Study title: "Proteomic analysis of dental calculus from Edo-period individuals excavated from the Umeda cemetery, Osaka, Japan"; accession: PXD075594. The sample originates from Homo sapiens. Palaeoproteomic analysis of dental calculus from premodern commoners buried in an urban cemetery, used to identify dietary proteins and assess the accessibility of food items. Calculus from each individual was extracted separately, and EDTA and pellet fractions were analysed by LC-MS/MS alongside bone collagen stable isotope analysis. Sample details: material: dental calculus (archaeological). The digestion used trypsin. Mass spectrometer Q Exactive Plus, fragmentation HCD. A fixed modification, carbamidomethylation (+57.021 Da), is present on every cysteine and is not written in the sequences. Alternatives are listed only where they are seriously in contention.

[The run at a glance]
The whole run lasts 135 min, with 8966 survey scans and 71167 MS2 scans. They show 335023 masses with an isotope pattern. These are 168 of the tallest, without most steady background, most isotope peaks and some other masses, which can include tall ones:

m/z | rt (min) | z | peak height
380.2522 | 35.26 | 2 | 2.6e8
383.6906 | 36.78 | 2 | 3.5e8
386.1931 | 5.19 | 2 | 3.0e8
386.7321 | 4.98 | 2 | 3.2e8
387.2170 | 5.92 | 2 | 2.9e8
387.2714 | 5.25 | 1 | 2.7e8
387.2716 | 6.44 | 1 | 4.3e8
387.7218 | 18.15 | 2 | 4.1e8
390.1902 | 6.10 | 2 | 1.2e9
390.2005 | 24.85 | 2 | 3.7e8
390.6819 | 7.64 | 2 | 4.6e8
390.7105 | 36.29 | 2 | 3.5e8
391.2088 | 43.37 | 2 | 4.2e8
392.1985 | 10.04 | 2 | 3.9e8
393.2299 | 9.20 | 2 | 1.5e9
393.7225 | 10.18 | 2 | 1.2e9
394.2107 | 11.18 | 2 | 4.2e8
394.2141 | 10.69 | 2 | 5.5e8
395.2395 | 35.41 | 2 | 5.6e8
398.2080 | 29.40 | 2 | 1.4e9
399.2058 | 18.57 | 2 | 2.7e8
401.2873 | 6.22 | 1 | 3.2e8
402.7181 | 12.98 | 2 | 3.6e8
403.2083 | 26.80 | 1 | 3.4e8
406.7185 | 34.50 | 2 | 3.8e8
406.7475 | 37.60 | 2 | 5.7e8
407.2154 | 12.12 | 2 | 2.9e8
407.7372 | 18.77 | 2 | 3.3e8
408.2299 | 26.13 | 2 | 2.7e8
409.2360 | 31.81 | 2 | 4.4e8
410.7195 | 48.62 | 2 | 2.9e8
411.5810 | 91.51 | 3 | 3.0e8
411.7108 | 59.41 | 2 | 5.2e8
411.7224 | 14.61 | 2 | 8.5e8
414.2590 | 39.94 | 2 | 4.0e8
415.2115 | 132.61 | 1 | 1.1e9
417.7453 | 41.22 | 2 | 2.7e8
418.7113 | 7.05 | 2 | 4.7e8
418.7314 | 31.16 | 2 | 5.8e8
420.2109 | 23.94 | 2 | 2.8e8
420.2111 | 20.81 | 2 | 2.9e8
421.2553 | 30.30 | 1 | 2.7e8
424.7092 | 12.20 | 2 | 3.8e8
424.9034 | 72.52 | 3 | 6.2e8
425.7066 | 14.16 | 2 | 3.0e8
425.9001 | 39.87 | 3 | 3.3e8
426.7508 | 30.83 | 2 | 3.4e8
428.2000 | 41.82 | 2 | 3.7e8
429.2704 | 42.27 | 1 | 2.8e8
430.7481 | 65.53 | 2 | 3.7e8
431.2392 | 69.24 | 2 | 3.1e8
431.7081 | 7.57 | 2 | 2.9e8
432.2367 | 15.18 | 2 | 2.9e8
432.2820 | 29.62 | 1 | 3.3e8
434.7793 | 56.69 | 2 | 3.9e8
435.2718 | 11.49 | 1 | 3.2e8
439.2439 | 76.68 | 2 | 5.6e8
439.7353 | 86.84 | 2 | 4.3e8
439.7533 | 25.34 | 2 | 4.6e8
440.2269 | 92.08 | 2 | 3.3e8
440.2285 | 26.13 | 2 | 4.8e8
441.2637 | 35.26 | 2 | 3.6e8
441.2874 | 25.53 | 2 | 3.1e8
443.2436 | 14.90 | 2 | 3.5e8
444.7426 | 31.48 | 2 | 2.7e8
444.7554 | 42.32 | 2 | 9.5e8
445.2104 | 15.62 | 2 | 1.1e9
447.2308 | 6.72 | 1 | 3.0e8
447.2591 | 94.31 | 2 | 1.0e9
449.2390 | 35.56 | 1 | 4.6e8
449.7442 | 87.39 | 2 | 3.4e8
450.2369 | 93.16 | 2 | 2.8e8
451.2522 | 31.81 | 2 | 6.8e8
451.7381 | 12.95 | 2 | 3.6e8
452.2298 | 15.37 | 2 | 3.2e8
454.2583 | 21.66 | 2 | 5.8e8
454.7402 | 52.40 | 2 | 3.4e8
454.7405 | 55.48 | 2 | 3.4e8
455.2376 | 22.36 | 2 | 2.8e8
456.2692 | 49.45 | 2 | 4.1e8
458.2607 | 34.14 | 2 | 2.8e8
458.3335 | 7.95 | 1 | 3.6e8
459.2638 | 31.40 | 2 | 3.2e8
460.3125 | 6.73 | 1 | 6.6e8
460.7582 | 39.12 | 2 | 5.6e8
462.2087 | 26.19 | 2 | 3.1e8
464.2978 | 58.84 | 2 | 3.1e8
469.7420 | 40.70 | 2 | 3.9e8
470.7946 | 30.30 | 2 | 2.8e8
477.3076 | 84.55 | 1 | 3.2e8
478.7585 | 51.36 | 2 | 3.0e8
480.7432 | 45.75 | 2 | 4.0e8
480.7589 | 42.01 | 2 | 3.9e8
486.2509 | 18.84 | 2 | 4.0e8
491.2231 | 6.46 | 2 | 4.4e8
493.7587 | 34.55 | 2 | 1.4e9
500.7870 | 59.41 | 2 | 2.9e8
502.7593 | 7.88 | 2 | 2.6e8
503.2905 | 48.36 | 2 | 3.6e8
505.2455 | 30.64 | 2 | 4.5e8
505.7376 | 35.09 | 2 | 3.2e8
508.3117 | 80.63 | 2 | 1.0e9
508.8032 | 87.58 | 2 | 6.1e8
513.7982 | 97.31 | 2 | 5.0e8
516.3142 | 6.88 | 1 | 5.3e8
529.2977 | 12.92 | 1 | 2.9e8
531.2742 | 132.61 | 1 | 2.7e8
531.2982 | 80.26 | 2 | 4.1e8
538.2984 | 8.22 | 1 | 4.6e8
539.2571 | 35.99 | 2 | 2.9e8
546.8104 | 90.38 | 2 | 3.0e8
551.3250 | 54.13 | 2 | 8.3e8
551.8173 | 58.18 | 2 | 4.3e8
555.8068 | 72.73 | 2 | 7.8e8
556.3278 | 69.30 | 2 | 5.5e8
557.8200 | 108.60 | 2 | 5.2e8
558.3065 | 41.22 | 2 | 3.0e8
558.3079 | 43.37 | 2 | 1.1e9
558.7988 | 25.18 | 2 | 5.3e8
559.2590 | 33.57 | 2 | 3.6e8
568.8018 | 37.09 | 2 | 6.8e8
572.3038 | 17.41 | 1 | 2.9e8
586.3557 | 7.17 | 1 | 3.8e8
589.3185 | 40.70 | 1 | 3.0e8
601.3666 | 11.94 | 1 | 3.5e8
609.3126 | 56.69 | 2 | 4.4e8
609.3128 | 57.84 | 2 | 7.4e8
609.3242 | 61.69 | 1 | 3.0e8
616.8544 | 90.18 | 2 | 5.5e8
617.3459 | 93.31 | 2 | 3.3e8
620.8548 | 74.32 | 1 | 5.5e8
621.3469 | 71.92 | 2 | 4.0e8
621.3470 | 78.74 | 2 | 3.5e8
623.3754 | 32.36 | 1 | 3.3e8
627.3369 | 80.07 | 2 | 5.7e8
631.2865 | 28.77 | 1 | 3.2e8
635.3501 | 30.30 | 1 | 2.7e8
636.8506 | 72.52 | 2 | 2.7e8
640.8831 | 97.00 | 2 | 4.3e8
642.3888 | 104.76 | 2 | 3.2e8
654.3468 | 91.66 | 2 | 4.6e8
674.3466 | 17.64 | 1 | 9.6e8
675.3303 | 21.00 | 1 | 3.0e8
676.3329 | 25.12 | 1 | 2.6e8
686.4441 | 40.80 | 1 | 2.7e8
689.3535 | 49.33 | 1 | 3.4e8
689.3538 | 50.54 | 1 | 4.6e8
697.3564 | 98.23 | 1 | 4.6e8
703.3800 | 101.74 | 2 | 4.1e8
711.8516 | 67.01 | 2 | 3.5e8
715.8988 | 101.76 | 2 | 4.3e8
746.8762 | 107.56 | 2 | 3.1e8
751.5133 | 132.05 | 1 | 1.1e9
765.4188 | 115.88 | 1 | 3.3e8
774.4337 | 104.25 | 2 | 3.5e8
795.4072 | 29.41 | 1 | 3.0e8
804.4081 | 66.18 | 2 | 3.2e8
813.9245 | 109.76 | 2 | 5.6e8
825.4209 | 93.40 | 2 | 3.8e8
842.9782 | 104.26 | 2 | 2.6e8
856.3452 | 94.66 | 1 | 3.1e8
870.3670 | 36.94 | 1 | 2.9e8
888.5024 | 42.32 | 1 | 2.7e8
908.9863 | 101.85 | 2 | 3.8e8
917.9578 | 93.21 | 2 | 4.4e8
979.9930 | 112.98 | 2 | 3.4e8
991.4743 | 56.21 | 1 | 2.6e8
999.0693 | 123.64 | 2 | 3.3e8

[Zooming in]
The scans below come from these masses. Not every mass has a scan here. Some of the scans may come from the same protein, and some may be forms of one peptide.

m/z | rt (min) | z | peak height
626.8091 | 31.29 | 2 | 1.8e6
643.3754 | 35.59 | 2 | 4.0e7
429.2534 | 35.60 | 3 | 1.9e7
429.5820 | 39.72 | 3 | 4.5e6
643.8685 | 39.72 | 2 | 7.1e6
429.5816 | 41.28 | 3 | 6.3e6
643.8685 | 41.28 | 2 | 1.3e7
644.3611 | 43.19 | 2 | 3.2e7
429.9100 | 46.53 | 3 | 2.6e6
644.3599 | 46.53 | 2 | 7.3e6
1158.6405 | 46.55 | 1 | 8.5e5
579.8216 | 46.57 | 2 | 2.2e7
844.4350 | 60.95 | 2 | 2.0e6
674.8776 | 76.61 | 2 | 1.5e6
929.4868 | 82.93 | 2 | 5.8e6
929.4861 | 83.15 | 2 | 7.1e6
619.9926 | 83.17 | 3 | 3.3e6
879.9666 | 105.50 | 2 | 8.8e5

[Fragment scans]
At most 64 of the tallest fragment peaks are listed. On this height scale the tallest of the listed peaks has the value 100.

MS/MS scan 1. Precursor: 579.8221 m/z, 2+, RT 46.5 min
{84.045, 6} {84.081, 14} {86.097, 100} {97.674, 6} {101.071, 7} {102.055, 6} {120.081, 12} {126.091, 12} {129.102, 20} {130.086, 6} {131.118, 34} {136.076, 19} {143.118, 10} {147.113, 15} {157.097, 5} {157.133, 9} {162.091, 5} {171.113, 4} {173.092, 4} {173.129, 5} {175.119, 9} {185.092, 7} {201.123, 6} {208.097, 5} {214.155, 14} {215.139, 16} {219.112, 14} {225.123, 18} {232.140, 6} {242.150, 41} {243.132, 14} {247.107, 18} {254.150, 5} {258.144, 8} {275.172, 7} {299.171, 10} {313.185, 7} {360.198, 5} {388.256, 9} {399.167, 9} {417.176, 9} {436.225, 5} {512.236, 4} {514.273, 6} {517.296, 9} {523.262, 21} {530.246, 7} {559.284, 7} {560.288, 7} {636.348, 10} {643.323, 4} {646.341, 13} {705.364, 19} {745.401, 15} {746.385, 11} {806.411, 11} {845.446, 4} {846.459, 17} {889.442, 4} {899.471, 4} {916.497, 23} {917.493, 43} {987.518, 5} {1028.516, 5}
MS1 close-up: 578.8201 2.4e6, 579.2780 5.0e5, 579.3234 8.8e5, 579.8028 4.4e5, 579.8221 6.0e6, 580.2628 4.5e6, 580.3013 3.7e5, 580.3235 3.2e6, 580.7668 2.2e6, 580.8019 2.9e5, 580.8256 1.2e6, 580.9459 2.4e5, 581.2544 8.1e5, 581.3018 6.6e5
Marked peaks: 147.113 = y1, 275.172 = y2, 388.256 = y3, 517.296 = y4, 646.341 = y5, 745.401 = y6, 846.459 = y7, 917.493 = y8, 242.150 = b2, 313.185 = b3, 129.102 = y1-H2O, 130.086 = y1-NH3, 258.144 = y2-NH3, 899.471 = y8-H2O, 1028.516 = y9-NH3, 514.273 = y9-H2O^2+, 225.123 = b2-NH3, 214.155 = a2, 173.092 = internal AT, 173.129 = internal TV-CO, 201.123 = internal TV, 215.139 = internal EL-CO, 243.132 = internal EL, 84.045 = Imm-E-H2O, 84.081 = Imm-K-NH3, 86.097 = Imm-L/I, 101.071 = Imm-Q, 102.055 = Imm-E
Interpretation: LQATVQ[Deamidated]ELQK (prob. 99%)
Source protein: Coronin-1A (CORO1A, P31146)

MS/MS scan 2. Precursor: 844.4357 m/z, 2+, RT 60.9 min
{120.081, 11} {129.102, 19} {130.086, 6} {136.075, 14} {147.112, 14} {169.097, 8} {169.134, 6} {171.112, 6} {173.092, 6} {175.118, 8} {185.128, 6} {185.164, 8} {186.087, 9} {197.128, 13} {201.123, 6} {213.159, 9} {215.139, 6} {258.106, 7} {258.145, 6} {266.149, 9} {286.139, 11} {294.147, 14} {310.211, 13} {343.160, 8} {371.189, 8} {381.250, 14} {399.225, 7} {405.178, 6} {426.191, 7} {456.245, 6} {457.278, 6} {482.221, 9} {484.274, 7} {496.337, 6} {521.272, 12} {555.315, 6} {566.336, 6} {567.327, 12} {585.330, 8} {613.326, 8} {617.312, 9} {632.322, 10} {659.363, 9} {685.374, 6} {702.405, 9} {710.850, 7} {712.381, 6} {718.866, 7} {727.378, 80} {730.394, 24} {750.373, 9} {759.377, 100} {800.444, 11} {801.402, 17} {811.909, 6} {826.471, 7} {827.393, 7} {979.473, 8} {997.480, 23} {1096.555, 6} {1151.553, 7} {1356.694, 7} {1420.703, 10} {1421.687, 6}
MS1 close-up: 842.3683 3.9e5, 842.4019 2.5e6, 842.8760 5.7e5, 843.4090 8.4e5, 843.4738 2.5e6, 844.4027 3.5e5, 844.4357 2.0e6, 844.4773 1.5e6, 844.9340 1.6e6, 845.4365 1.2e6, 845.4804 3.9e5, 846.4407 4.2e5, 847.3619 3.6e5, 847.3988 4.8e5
Marked peaks: 147.112 = y1, 294.147 = y2, 521.272 = y4, 979.473 = y8, 1151.553 = y10, 1420.703 = y13, 710.850 = y13^2+, 759.377 = y14^2+, 171.112 = b2, 129.102 = y1-H2O, 130.086 = y1-NH3, 405.178 = y3-NH3, 457.278 = y4-CH4SO, 1356.694 = y13-CH4SO, 727.378 = y14-CH4SO^2+, 750.373 = y14-H2O^2+, 266.149 = internal APP, 343.160 = internal DVQ, 371.189 = internal PATT, 456.245 = internal LDVQ
Interpretation: VAPPATTAETLDVQM[Oxidation]K (prob. 90%)
Source protein: Bactericidal permeability-increasing protein (BPI, P17213)

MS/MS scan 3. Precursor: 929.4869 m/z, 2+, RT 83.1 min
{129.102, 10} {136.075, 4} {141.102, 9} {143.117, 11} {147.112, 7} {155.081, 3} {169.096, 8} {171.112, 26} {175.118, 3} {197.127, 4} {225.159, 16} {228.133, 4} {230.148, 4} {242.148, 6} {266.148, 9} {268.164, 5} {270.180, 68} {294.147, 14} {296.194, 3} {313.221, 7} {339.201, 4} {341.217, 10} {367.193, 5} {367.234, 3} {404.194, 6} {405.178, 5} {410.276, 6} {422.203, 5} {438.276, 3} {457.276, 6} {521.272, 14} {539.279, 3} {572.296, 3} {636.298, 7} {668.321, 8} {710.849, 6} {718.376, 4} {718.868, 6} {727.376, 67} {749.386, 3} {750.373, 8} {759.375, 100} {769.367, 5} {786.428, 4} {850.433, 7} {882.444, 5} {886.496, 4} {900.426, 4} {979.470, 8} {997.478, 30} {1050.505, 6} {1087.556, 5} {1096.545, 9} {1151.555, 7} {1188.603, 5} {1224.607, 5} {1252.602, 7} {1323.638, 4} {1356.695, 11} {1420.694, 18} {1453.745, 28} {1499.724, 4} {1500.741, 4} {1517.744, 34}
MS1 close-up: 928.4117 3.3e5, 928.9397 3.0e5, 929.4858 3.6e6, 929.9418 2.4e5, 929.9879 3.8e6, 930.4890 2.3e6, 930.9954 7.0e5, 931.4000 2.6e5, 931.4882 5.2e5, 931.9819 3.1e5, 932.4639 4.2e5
Against scan 2, this peptide measures about 170.10 Da heavier. The peaks in common include that scan's y1, y2, y4, y8, y10, y13, y13^2+ and y14^2+. Moved by the same mass: scan 2's b2 to 341.217 (b4 here).
Marked peaks: 147.112 = y1, 294.147 = y2, 422.203 = y3, 521.272 = y4, 636.298 = y5, 749.386 = y6, 850.433 = y7, 979.470 = y8, 1050.505 = y9, 1151.555 = y10, 1252.602 = y11, 1323.638 = y12, 1420.694 = y13, 710.849 = y13^2+, 1517.744 = y14, 759.375 = y14^2+, 171.112 = b2, 270.180 = b3, 341.217 = b4, 129.102 = y1-H2O, 230.148 = y2-CH4SO, 404.194 = y3-H2O, 405.178 = y3-NH3, 457.276 = y4-CH4SO, 786.428 = y7-CH4SO, 1087.556 = y10-CH4SO, 1188.603 = y11-CH4SO, 1356.695 = y13-CH4SO, 1453.745 = y14-CH4SO, 1499.724 = y14-H2O, 727.376 = y14-CH4SO^2+, 750.373 = y14-H2O^2+, 143.117 = a2, 313.221 = a4, 141.102 = internal AP-CO, 169.096 = internal AP, 228.133 = internal VQ, 266.148 = internal APP, 268.164 = internal VAP, 367.193 = internal PPAT, 539.279 = internal PPATTA
Interpretation: GLVAPPATTAETLDVQM[Oxidation]K (prob. 99%)
Source protein: Bactericidal permeability-increasing protein (BPI, P17213)

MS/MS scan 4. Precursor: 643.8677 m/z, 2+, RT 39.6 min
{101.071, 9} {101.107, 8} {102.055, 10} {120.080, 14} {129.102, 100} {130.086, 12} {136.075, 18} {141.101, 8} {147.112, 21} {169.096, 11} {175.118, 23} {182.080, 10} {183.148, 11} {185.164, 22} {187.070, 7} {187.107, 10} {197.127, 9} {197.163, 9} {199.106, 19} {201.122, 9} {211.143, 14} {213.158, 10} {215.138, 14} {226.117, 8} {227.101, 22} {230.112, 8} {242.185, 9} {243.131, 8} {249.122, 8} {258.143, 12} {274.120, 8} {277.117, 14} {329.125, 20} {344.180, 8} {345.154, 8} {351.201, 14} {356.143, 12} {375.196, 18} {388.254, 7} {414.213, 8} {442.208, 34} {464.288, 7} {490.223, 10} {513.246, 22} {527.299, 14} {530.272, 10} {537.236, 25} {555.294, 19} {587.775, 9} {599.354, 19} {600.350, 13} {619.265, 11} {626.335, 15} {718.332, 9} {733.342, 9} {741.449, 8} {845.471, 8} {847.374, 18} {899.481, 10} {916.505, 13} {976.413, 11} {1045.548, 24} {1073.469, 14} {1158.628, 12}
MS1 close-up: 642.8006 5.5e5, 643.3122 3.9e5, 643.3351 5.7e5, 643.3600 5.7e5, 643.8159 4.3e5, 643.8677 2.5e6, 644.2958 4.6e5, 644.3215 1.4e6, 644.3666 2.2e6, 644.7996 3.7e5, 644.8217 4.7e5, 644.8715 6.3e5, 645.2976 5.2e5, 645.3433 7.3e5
Marked peaks: 147.112 = y1, 388.254 = y3, 845.471 = y7, 916.505 = y8, 1045.548 = y9, 1158.628 = y10, 242.185 = b2, 899.481 = b8, 129.102 = y1-H2O, 130.086 = y1-NH3, 258.143 = y2-NH3, 101.107 = a1, 101.071 = Imm-Q, 102.055 = Imm-E
Interpretation: KLQ[Deamidated]ATVQELQK (prob. 90%)
Source protein: Coronin-1A (CORO1A, P31146)

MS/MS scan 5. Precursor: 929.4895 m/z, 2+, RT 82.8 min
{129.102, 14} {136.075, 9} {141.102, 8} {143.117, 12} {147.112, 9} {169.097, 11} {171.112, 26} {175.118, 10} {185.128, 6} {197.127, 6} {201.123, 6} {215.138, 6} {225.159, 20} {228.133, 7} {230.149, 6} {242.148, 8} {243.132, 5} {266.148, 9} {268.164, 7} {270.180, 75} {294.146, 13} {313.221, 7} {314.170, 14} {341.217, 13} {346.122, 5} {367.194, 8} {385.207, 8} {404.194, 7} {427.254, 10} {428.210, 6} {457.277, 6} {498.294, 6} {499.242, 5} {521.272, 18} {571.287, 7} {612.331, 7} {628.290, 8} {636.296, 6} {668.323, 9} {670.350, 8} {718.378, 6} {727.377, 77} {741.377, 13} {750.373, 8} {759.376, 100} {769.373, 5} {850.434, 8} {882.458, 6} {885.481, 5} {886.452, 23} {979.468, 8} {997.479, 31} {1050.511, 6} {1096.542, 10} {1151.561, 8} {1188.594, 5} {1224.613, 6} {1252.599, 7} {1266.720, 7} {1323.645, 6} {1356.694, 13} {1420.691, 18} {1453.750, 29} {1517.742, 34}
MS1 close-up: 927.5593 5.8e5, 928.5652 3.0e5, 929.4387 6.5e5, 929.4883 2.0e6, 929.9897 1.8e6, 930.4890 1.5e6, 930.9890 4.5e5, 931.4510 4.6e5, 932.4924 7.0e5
The same precursor as scan 3 and at about the same time. Recurring here: scan 3's y8, y9, y10, y11, y12, y13, y14 and y14^2+.
Marked peaks: 147.112 = y1, 294.146 = y2, 521.272 = y4, 636.296 = y5, 850.434 = y7, 979.468 = y8, 1050.511 = y9, 1151.561 = y10, 1252.599 = y11, 1323.645 = y12, 1420.691 = y13, 1517.742 = y14, 759.376 = y14^2+, 171.112 = b2, 270.180 = b3, 341.217 = b4, 129.102 = y1-H2O, 230.149 = y2-CH4SO, 404.194 = y3-H2O, 457.277 = y4-CH4SO, 1356.694 = y13-CH4SO, 1453.750 = y14-CH4SO, 727.377 = y14-CH4SO^2+, 750.373 = y14-H2O^2+, 143.117 = a2, 313.221 = a4, 141.102 = internal AP-CO, 169.097 = internal AP, 197.127 = internal TL-H2O, 215.138 = internal TL, 228.133 = internal VQ, 266.148 = internal APP, 268.164 = internal VAP, 367.194 = internal PPAT
Interpretation: GLVAPPATTAETLDVQM[Oxidation]K (prob. 99%)
Source protein: Bactericidal permeability-increasing protein (BPI, P17213)

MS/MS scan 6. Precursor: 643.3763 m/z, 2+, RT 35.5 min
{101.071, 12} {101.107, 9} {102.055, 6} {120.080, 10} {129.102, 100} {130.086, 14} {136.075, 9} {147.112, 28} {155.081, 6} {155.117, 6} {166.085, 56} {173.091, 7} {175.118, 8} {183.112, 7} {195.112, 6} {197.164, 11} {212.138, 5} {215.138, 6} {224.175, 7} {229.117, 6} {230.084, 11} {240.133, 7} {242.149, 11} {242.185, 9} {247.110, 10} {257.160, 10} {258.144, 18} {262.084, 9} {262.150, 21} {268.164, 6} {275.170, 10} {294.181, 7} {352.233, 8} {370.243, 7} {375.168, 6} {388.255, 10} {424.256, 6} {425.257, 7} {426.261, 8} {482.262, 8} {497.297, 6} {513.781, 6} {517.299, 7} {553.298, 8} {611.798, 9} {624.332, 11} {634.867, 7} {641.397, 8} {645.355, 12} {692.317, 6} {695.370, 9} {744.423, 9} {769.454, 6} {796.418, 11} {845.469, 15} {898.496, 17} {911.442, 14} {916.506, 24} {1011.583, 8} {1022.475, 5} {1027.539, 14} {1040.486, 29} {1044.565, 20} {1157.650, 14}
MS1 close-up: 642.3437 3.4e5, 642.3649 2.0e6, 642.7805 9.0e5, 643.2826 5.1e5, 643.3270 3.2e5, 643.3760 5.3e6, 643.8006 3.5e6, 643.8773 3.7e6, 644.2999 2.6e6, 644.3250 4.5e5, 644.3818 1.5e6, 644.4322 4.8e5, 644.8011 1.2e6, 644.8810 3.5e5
Relative to scan 4, the neutral mass is about 0.98 Da lighter. The peaks in common include that scan's b2, y1, y3, y7 and y8. Shifted by that mass: scan 4's b8 to 898.496, y9 to 1044.565, y10 to 1157.650.
Marked peaks: 147.112 = y1, 275.170 = y2, 388.255 = y3, 517.299 = y4, 645.355 = y5, 744.423 = y6, 845.469 = y7, 916.506 = y8, 1044.565 = y9, 1157.650 = y10, 242.185 = b2, 370.243 = b3, 641.397 = b6, 769.454 = b7, 898.496 = b8, 1011.583 = b9, 129.102 = y1-H2O, 130.086 = y1-NH3, 257.160 = y2-H2O, 258.144 = y2-NH3, 1027.539 = y9-NH3, 513.781 = y9-H2O^2+, 224.175 = b2-H2O, 352.233 = b3-H2O, 424.256 = b4-NH3, 101.107 = a1, 634.867 = precursor-NH3^2+, 101.071 = Imm-Q, 102.055 = Imm-E
Interpretation: KLQATVQELQK (prob. 99%)
Source protein: Coronin-1A (CORO1A, P31146)

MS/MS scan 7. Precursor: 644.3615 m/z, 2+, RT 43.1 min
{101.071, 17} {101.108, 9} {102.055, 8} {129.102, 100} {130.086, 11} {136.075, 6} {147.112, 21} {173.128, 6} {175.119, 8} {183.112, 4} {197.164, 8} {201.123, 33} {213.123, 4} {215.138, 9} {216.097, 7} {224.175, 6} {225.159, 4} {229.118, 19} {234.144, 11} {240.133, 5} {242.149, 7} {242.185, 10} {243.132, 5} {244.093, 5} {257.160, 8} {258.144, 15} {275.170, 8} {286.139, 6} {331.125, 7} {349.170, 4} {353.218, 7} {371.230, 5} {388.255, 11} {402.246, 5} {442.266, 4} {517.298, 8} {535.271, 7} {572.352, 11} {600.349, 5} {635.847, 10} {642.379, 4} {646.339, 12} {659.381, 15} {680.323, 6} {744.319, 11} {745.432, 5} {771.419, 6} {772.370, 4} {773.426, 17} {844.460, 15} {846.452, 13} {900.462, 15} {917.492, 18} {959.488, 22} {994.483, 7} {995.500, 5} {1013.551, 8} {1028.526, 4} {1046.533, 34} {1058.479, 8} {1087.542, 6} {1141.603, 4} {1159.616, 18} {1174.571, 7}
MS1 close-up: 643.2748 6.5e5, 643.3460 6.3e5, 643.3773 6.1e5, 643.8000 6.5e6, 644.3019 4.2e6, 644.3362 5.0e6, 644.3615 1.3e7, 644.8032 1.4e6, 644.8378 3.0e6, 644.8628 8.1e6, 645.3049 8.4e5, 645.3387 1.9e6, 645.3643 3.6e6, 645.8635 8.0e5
Relative to scan 4, this peptide measures about 0.99 Da heavier. The peaks in common include scan 4's b2, y1 and y3. Shifted by that mass: that scan's b8 to 900.462, y7 to 846.452, y8 to 917.492, y9 to 1046.533, y10 to 1159.616.
Marked peaks: 147.112 = y1, 275.170 = y2, 388.255 = y3, 517.298 = y4, 646.339 = y5, 846.452 = y7, 917.492 = y8, 1046.533 = y9, 1159.616 = y10, 242.185 = b2, 371.230 = b3, 442.266 = b4, 642.379 = b6, 771.419 = b7, 900.462 = b8, 1013.551 = b9, 1141.603 = b10, 129.102 = y1-H2O, 130.086 = y1-NH3, 257.160 = y2-H2O, 258.144 = y2-NH3, 1028.526 = y9-H2O, 224.175 = b2-H2O, 225.159 = b2-NH3, 353.218 = b3-H2O, 101.108 = a1, 635.847 = precursor-NH3^2+, 101.071 = Imm-Q, 102.055 = Imm-E
Interpretation: KLQ[Deamidated]ATVQ[Deamidated]ELQK (prob. 99%)
Source protein: Coronin-1A (CORO1A, P31146)

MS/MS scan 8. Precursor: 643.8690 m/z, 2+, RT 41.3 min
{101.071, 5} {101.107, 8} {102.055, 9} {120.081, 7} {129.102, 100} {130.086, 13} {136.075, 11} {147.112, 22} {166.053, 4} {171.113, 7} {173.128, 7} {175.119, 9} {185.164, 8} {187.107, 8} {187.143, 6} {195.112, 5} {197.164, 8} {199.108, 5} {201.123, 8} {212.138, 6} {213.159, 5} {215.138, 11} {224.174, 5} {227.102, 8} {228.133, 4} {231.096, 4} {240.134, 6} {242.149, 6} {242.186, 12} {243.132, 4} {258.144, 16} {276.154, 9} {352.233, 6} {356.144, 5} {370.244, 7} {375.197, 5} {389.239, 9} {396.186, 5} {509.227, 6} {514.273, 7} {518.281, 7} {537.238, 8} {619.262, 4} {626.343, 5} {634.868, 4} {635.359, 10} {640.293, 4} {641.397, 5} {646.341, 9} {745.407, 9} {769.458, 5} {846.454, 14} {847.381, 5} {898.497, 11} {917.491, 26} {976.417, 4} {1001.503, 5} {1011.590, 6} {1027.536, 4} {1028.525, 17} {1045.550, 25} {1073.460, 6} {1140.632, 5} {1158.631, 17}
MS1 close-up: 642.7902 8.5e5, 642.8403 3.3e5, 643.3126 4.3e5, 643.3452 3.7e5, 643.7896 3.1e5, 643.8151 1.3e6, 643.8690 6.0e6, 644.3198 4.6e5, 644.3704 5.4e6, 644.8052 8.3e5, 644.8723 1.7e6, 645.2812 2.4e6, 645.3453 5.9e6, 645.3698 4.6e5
Same precursor as scan 4, but 2 min later. A modification may sit on another residue here, which would move the fragments between the two sites. The peaks in common include that scan's b2, y1, y9 and y10.
Marked peaks: 147.112 = y1, 276.154 = y2, 389.239 = y3, 518.281 = y4, 646.341 = y5, 745.407 = y6, 846.454 = y7, 917.491 = y8, 1045.550 = y9, 1158.631 = y10, 242.186 = b2, 370.244 = b3, 641.397 = b6, 769.458 = b7, 898.497 = b8, 1011.590 = b9, 1140.632 = b10, 129.102 = y1-H2O, 130.086 = y1-NH3, 258.144 = y2-H2O, 1027.536 = y9-H2O, 1028.525 = y9-NH3, 514.273 = y9-H2O^2+, 224.174 = b2-H2O, 352.233 = b3-H2O, 101.107 = a1, 634.868 = precursor-H2O^2+, 635.359 = precursor-NH3^2+, 173.128 = internal TV-CO, 201.123 = internal TV, 215.138 = internal EL-CO, 228.133 = internal VQ, 242.149 = internal LQ, 243.132 = internal EL, 101.071 = Imm-Q, 102.055 = Imm-E
Interpretation: KLQATVQELQ[Deamidated]K (prob. 99%)
Source protein: Coronin-1A (CORO1A, P31146)

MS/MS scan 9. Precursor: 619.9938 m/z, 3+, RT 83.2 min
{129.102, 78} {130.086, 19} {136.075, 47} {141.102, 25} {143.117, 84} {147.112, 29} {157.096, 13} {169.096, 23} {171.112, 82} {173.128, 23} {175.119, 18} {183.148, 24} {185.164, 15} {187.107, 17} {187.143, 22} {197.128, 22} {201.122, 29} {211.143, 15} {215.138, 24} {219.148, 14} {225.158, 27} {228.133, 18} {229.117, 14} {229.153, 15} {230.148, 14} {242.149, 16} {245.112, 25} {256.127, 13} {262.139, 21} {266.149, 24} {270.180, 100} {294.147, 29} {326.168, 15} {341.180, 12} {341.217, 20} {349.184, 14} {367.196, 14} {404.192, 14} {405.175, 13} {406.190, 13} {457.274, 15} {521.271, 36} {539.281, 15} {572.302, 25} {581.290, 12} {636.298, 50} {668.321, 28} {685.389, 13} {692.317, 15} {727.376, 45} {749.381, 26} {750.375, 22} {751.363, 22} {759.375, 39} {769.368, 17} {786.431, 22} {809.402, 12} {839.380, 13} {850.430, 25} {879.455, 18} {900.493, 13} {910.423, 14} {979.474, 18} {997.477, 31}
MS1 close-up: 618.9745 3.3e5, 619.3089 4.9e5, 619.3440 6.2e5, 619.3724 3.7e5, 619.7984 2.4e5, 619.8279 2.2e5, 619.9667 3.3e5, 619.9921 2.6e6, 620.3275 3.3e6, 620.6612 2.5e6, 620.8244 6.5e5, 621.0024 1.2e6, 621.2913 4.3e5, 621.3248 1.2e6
Same neutral mass as scan 3, in a different charge state and at about the same time. Recurring here: that scan's y1, y2, y4, y5, y6, y7, y8 and y14^2+.
Marked peaks: 147.112 = y1, 294.147 = y2, 521.271 = y4, 636.298 = y5, 749.381 = y6, 850.430 = y7, 979.474 = y8, 759.375 = y14^2+, 171.112 = b2, 270.180 = b3, 341.217 = b4, 129.102 = y1-H2O, 130.086 = y1-NH3, 230.148 = y2-CH4SO, 404.192 = y3-H2O, 405.175 = y3-NH3, 457.274 = y4-CH4SO, 572.302 = y5-CH4SO, 685.389 = y6-CH4SO, 786.431 = y7-CH4SO, 727.376 = y14-CH4SO^2+, 750.375 = y14-H2O^2+, 143.117 = a2, 266.149 = internal APP, 367.196 = internal PPAT, 539.281 = internal PPATTA
Interpretation: GLVAPPATTAETLDVQM[Oxidation]K (prob. 99%)
Source protein: Bactericidal permeability-increasing protein (BPI, P17213)

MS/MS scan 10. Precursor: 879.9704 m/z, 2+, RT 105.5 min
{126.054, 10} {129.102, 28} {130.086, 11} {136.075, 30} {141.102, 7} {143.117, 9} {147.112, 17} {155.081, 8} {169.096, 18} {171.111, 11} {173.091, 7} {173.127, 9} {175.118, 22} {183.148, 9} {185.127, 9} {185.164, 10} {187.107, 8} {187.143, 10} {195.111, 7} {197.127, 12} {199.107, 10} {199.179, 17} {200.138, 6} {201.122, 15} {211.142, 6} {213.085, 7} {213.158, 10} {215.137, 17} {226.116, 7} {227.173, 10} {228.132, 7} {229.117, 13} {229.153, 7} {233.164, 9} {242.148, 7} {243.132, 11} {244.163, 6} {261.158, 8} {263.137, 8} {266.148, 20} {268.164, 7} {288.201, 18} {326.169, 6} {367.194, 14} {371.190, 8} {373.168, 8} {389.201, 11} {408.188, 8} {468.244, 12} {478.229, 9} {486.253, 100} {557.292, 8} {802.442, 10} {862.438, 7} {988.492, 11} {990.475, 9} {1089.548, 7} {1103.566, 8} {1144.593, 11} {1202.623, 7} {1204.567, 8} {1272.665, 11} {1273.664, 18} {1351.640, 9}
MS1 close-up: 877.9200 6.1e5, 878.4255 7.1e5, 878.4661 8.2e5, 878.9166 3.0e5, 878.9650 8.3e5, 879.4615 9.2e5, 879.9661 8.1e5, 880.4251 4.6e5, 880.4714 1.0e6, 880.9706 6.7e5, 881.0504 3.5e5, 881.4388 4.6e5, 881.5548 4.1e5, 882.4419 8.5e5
Marked peaks: 389.201 = y4, 557.292 = y6, 229.117 = b2, 486.253 = b5, 990.475 = b10, 1103.566 = b11, 1202.623 = b12, 1273.664 = b13, 371.190 = y4-H2O, 468.244 = b5-H2O, 201.122 = a2, 228.132 = internal VAG, 242.148 = internal AGI, 266.148 = internal APP, 268.164 = internal VAP, 367.194 = internal PPAT, 373.168 = internal DSVA, 136.075 = Imm-Y
Interpretation: IDSVAGINYGLVAPPATT (prob. 80%); something unlisted (prob. 20%)
Source protein: Bactericidal permeability-increasing protein (BPI, P17213), if the peptide is right

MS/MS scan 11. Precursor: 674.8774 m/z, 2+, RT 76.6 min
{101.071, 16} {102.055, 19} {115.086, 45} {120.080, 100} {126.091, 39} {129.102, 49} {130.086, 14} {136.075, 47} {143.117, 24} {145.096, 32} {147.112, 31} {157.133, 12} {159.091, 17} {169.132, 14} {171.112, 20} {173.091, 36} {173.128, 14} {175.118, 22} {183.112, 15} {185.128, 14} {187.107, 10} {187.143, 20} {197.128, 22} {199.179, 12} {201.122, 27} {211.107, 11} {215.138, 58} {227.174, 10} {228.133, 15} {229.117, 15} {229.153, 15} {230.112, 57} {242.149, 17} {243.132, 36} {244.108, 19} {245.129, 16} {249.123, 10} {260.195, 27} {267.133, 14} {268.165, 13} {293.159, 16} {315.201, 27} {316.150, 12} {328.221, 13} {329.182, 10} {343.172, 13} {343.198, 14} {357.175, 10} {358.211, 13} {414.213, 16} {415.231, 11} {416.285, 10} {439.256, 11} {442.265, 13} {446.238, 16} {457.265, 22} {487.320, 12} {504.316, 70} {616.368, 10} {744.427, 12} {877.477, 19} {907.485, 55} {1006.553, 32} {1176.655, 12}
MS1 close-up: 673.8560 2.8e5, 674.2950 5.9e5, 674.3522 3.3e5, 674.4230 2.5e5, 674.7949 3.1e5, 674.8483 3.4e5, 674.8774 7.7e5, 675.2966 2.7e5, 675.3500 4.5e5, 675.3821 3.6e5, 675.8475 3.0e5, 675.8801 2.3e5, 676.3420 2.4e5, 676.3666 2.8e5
Marked peaks: 147.112 = y1, 260.195 = y2, 416.285 = y4, 487.320 = y5, 616.368 = y6, 744.427 = y7, 907.485 = y8, 1006.553 = y9, 1176.655 = y11, 173.091 = b2, 230.112 = b3, 343.198 = b4, 442.265 = b5, 129.102 = y1-H2O, 130.086 = y1-NH3, 145.096 = a2, 315.201 = a4, 228.133 = internal AGV, 242.149 = internal AGL, 357.175 = internal EAGV, 101.071 = Imm-Q, 102.055 = Imm-E, 136.075 = Imm-Y
Interpretation: TAGLVYQEAGVLK (prob. 99%)
Source protein: Bactericidal permeability-increasing protein (BPI, P17213)

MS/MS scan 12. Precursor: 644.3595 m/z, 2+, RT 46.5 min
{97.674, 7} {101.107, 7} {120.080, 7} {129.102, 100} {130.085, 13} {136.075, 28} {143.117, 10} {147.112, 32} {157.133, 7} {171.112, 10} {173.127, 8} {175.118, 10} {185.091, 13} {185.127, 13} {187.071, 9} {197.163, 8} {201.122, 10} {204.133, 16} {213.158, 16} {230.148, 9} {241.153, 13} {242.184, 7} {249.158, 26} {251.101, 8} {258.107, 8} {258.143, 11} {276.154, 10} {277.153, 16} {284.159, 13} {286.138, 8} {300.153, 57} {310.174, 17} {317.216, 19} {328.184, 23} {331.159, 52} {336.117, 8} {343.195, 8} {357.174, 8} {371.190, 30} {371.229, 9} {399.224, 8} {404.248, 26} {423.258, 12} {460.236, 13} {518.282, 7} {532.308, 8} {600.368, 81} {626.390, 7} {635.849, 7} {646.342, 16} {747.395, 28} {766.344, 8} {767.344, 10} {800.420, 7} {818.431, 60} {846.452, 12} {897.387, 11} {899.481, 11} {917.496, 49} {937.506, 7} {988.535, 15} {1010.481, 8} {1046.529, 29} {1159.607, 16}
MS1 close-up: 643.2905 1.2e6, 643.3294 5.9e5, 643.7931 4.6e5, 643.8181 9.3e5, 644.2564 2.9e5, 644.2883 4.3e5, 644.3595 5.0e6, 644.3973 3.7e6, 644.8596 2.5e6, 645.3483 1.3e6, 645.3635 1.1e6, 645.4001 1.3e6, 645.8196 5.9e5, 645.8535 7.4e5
Same precursor as scan 7, but 3 min later. A modification may sit on another residue here, which would move the fragments between the two sites. Recurring here: scan 7's b2, b3, y1, y5, y7, y8, y9 and y10.
Marked peaks: 147.112 = y1, 276.154 = y2, 518.282 = y4, 646.342 = y5, 846.452 = y7, 917.496 = y8, 1046.529 = y9, 1159.607 = y10, 242.184 = b2, 371.229 = b3, 899.481 = b8, 129.102 = y1-H2O, 130.085 = y1-NH3, 258.143 = y2-H2O, 101.107 = a1, 635.849 = precursor-NH3^2+
Interpretation: KLQ[Deamidated]ATVQELQ[Deamidated]K (prob. 99%)
Source protein: Coronin-1A (CORO1A, P31146)

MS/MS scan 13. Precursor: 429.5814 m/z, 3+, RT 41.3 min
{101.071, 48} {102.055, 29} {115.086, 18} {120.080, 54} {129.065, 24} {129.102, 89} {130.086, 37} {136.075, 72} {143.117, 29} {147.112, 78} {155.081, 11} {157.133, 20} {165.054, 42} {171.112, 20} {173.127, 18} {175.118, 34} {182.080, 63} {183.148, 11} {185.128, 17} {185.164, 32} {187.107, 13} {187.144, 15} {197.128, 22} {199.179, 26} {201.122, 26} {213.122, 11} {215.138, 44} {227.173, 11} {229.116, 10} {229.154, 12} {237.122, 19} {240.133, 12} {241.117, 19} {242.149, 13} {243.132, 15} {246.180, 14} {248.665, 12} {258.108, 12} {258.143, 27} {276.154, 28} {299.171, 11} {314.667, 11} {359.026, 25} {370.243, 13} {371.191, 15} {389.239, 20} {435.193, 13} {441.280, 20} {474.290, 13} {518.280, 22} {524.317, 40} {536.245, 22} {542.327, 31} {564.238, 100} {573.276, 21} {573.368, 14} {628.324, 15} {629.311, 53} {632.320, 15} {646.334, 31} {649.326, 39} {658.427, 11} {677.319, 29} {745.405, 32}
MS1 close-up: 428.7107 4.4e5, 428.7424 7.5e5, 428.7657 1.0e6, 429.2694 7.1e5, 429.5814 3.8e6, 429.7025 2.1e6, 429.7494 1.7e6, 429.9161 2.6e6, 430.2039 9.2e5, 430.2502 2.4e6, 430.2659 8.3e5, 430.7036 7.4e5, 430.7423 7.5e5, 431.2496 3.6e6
The same neutral mass as scan 8, in a different charge state and at about the same time. The peaks in common include that scan's b3, y1, y2, y3, y4, y5 and y6.
Marked peaks: 147.112 = y1, 276.154 = y2, 389.239 = y3, 518.280 = y4, 646.334 = y5, 745.405 = y6, 370.243 = b3, 441.280 = b4, 542.327 = b5, 129.102 = y1-H2O, 130.086 = y1-NH3, 258.143 = y2-H2O, 628.324 = y5-H2O, 629.311 = y5-NH3, 314.667 = y5-H2O^2+, 524.317 = b5-H2O, 371.191 = internal QEL, 101.071 = Imm-Q, 102.055 = Imm-E
Interpretation: KLQATVQELQ[Deamidated]K (prob. 99%)
Source protein: Coronin-1A (CORO1A, P31146)

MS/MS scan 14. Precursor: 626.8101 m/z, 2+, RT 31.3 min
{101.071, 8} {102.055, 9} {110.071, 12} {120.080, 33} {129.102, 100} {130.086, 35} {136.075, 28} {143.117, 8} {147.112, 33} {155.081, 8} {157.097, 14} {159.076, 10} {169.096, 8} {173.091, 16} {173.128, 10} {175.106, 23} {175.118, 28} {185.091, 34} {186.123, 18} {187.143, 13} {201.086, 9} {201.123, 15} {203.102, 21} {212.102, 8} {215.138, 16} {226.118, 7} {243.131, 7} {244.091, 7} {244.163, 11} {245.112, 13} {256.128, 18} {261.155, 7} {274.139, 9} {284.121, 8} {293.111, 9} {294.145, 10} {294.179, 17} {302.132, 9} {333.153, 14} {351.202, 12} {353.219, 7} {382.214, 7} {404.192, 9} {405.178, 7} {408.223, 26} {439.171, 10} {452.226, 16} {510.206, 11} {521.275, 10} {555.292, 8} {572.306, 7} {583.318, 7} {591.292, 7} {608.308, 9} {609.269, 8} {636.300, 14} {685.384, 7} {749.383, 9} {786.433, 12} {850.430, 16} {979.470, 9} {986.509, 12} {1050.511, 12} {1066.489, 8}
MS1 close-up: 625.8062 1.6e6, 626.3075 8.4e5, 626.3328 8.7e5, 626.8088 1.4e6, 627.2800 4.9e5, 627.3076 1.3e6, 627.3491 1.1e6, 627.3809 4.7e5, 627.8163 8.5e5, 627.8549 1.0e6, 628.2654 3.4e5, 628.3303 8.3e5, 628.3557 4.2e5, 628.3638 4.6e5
Compared with scan 2, this peptide measures about 435.25 Da lighter. The peaks in common include that scan's y1, y2, y4 and y8.
Marked peaks: 147.112 = y1, 294.145 = y2, 521.275 = y4, 636.300 = y5, 749.383 = y6, 850.430 = y7, 979.470 = y8, 1050.511 = y9, 203.102 = b2, 274.139 = b3, 129.102 = y1-H2O, 130.086 = y1-NH3, 404.192 = y3-H2O, 405.178 = y3-NH3, 685.384 = y6-CH4SO, 786.433 = y7-CH4SO, 986.509 = y9-CH4SO, 185.091 = b2-H2O, 256.128 = b3-H2O, 175.106 = a2, 284.121 = internal TAE-H2O, 302.132 = internal TAE, 101.071 = Imm-Q, 102.055 = Imm-E
Interpretation: TTAETLDVQM[Oxidation]K (prob. 99%)
Source protein: Bactericidal permeability-increasing protein (BPI, P17213)

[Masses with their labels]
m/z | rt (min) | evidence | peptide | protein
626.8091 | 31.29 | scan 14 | TTAETLDVQM[Oxidation]K | BPI
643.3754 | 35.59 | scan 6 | KLQATVQELQK | CORO1A
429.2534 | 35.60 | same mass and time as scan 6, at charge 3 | KLQATVQELQK | CORO1A
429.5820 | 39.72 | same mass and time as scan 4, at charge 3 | KLQ[Deamidated]ATVQELQK | CORO1A
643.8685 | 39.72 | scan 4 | KLQ[Deamidated]ATVQELQK | CORO1A
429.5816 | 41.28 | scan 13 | KLQATVQELQ[Deamidated]K | CORO1A
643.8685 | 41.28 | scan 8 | KLQATVQELQ[Deamidated]K | CORO1A
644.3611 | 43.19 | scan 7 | KLQ[Deamidated]ATVQ[Deamidated]ELQK | CORO1A
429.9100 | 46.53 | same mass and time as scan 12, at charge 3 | KLQ[Deamidated]ATVQELQ[Deamidated]K | CORO1A
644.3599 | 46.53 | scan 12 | KLQ[Deamidated]ATVQELQ[Deamidated]K | CORO1A
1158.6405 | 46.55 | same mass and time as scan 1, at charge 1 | LQATVQ[Deamidated]ELQK | CORO1A
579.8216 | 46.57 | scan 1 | LQATVQ[Deamidated]ELQK | CORO1A
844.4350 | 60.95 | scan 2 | VAPPATTAETLDVQM[Oxidation]K | BPI
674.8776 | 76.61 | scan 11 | TAGLVYQEAGVLK | BPI
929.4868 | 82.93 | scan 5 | GLVAPPATTAETLDVQM[Oxidation]K | BPI
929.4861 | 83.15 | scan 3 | GLVAPPATTAETLDVQM[Oxidation]K | BPI
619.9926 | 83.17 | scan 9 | GLVAPPATTAETLDVQM[Oxidation]K | BPI
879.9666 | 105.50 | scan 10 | IDSVAGINYGLVAPPATT (uncertain) | BPI, if the peptide is right

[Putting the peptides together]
- Scans 1, 4, 6, 7, 8, 12 and 13: 2 peptides of Coronin-1A (CORO1A, P31146). These scans cover residues 439-449 of its 461 residues.
- Scans 2, 3, 5, 9, 11 and 14: 4 peptides of Bactericidal permeability-increasing protein (BPI, P17213). These scans cover residues 239-256 and 296-308 of its 487 residues. Scan 10 may belong here too.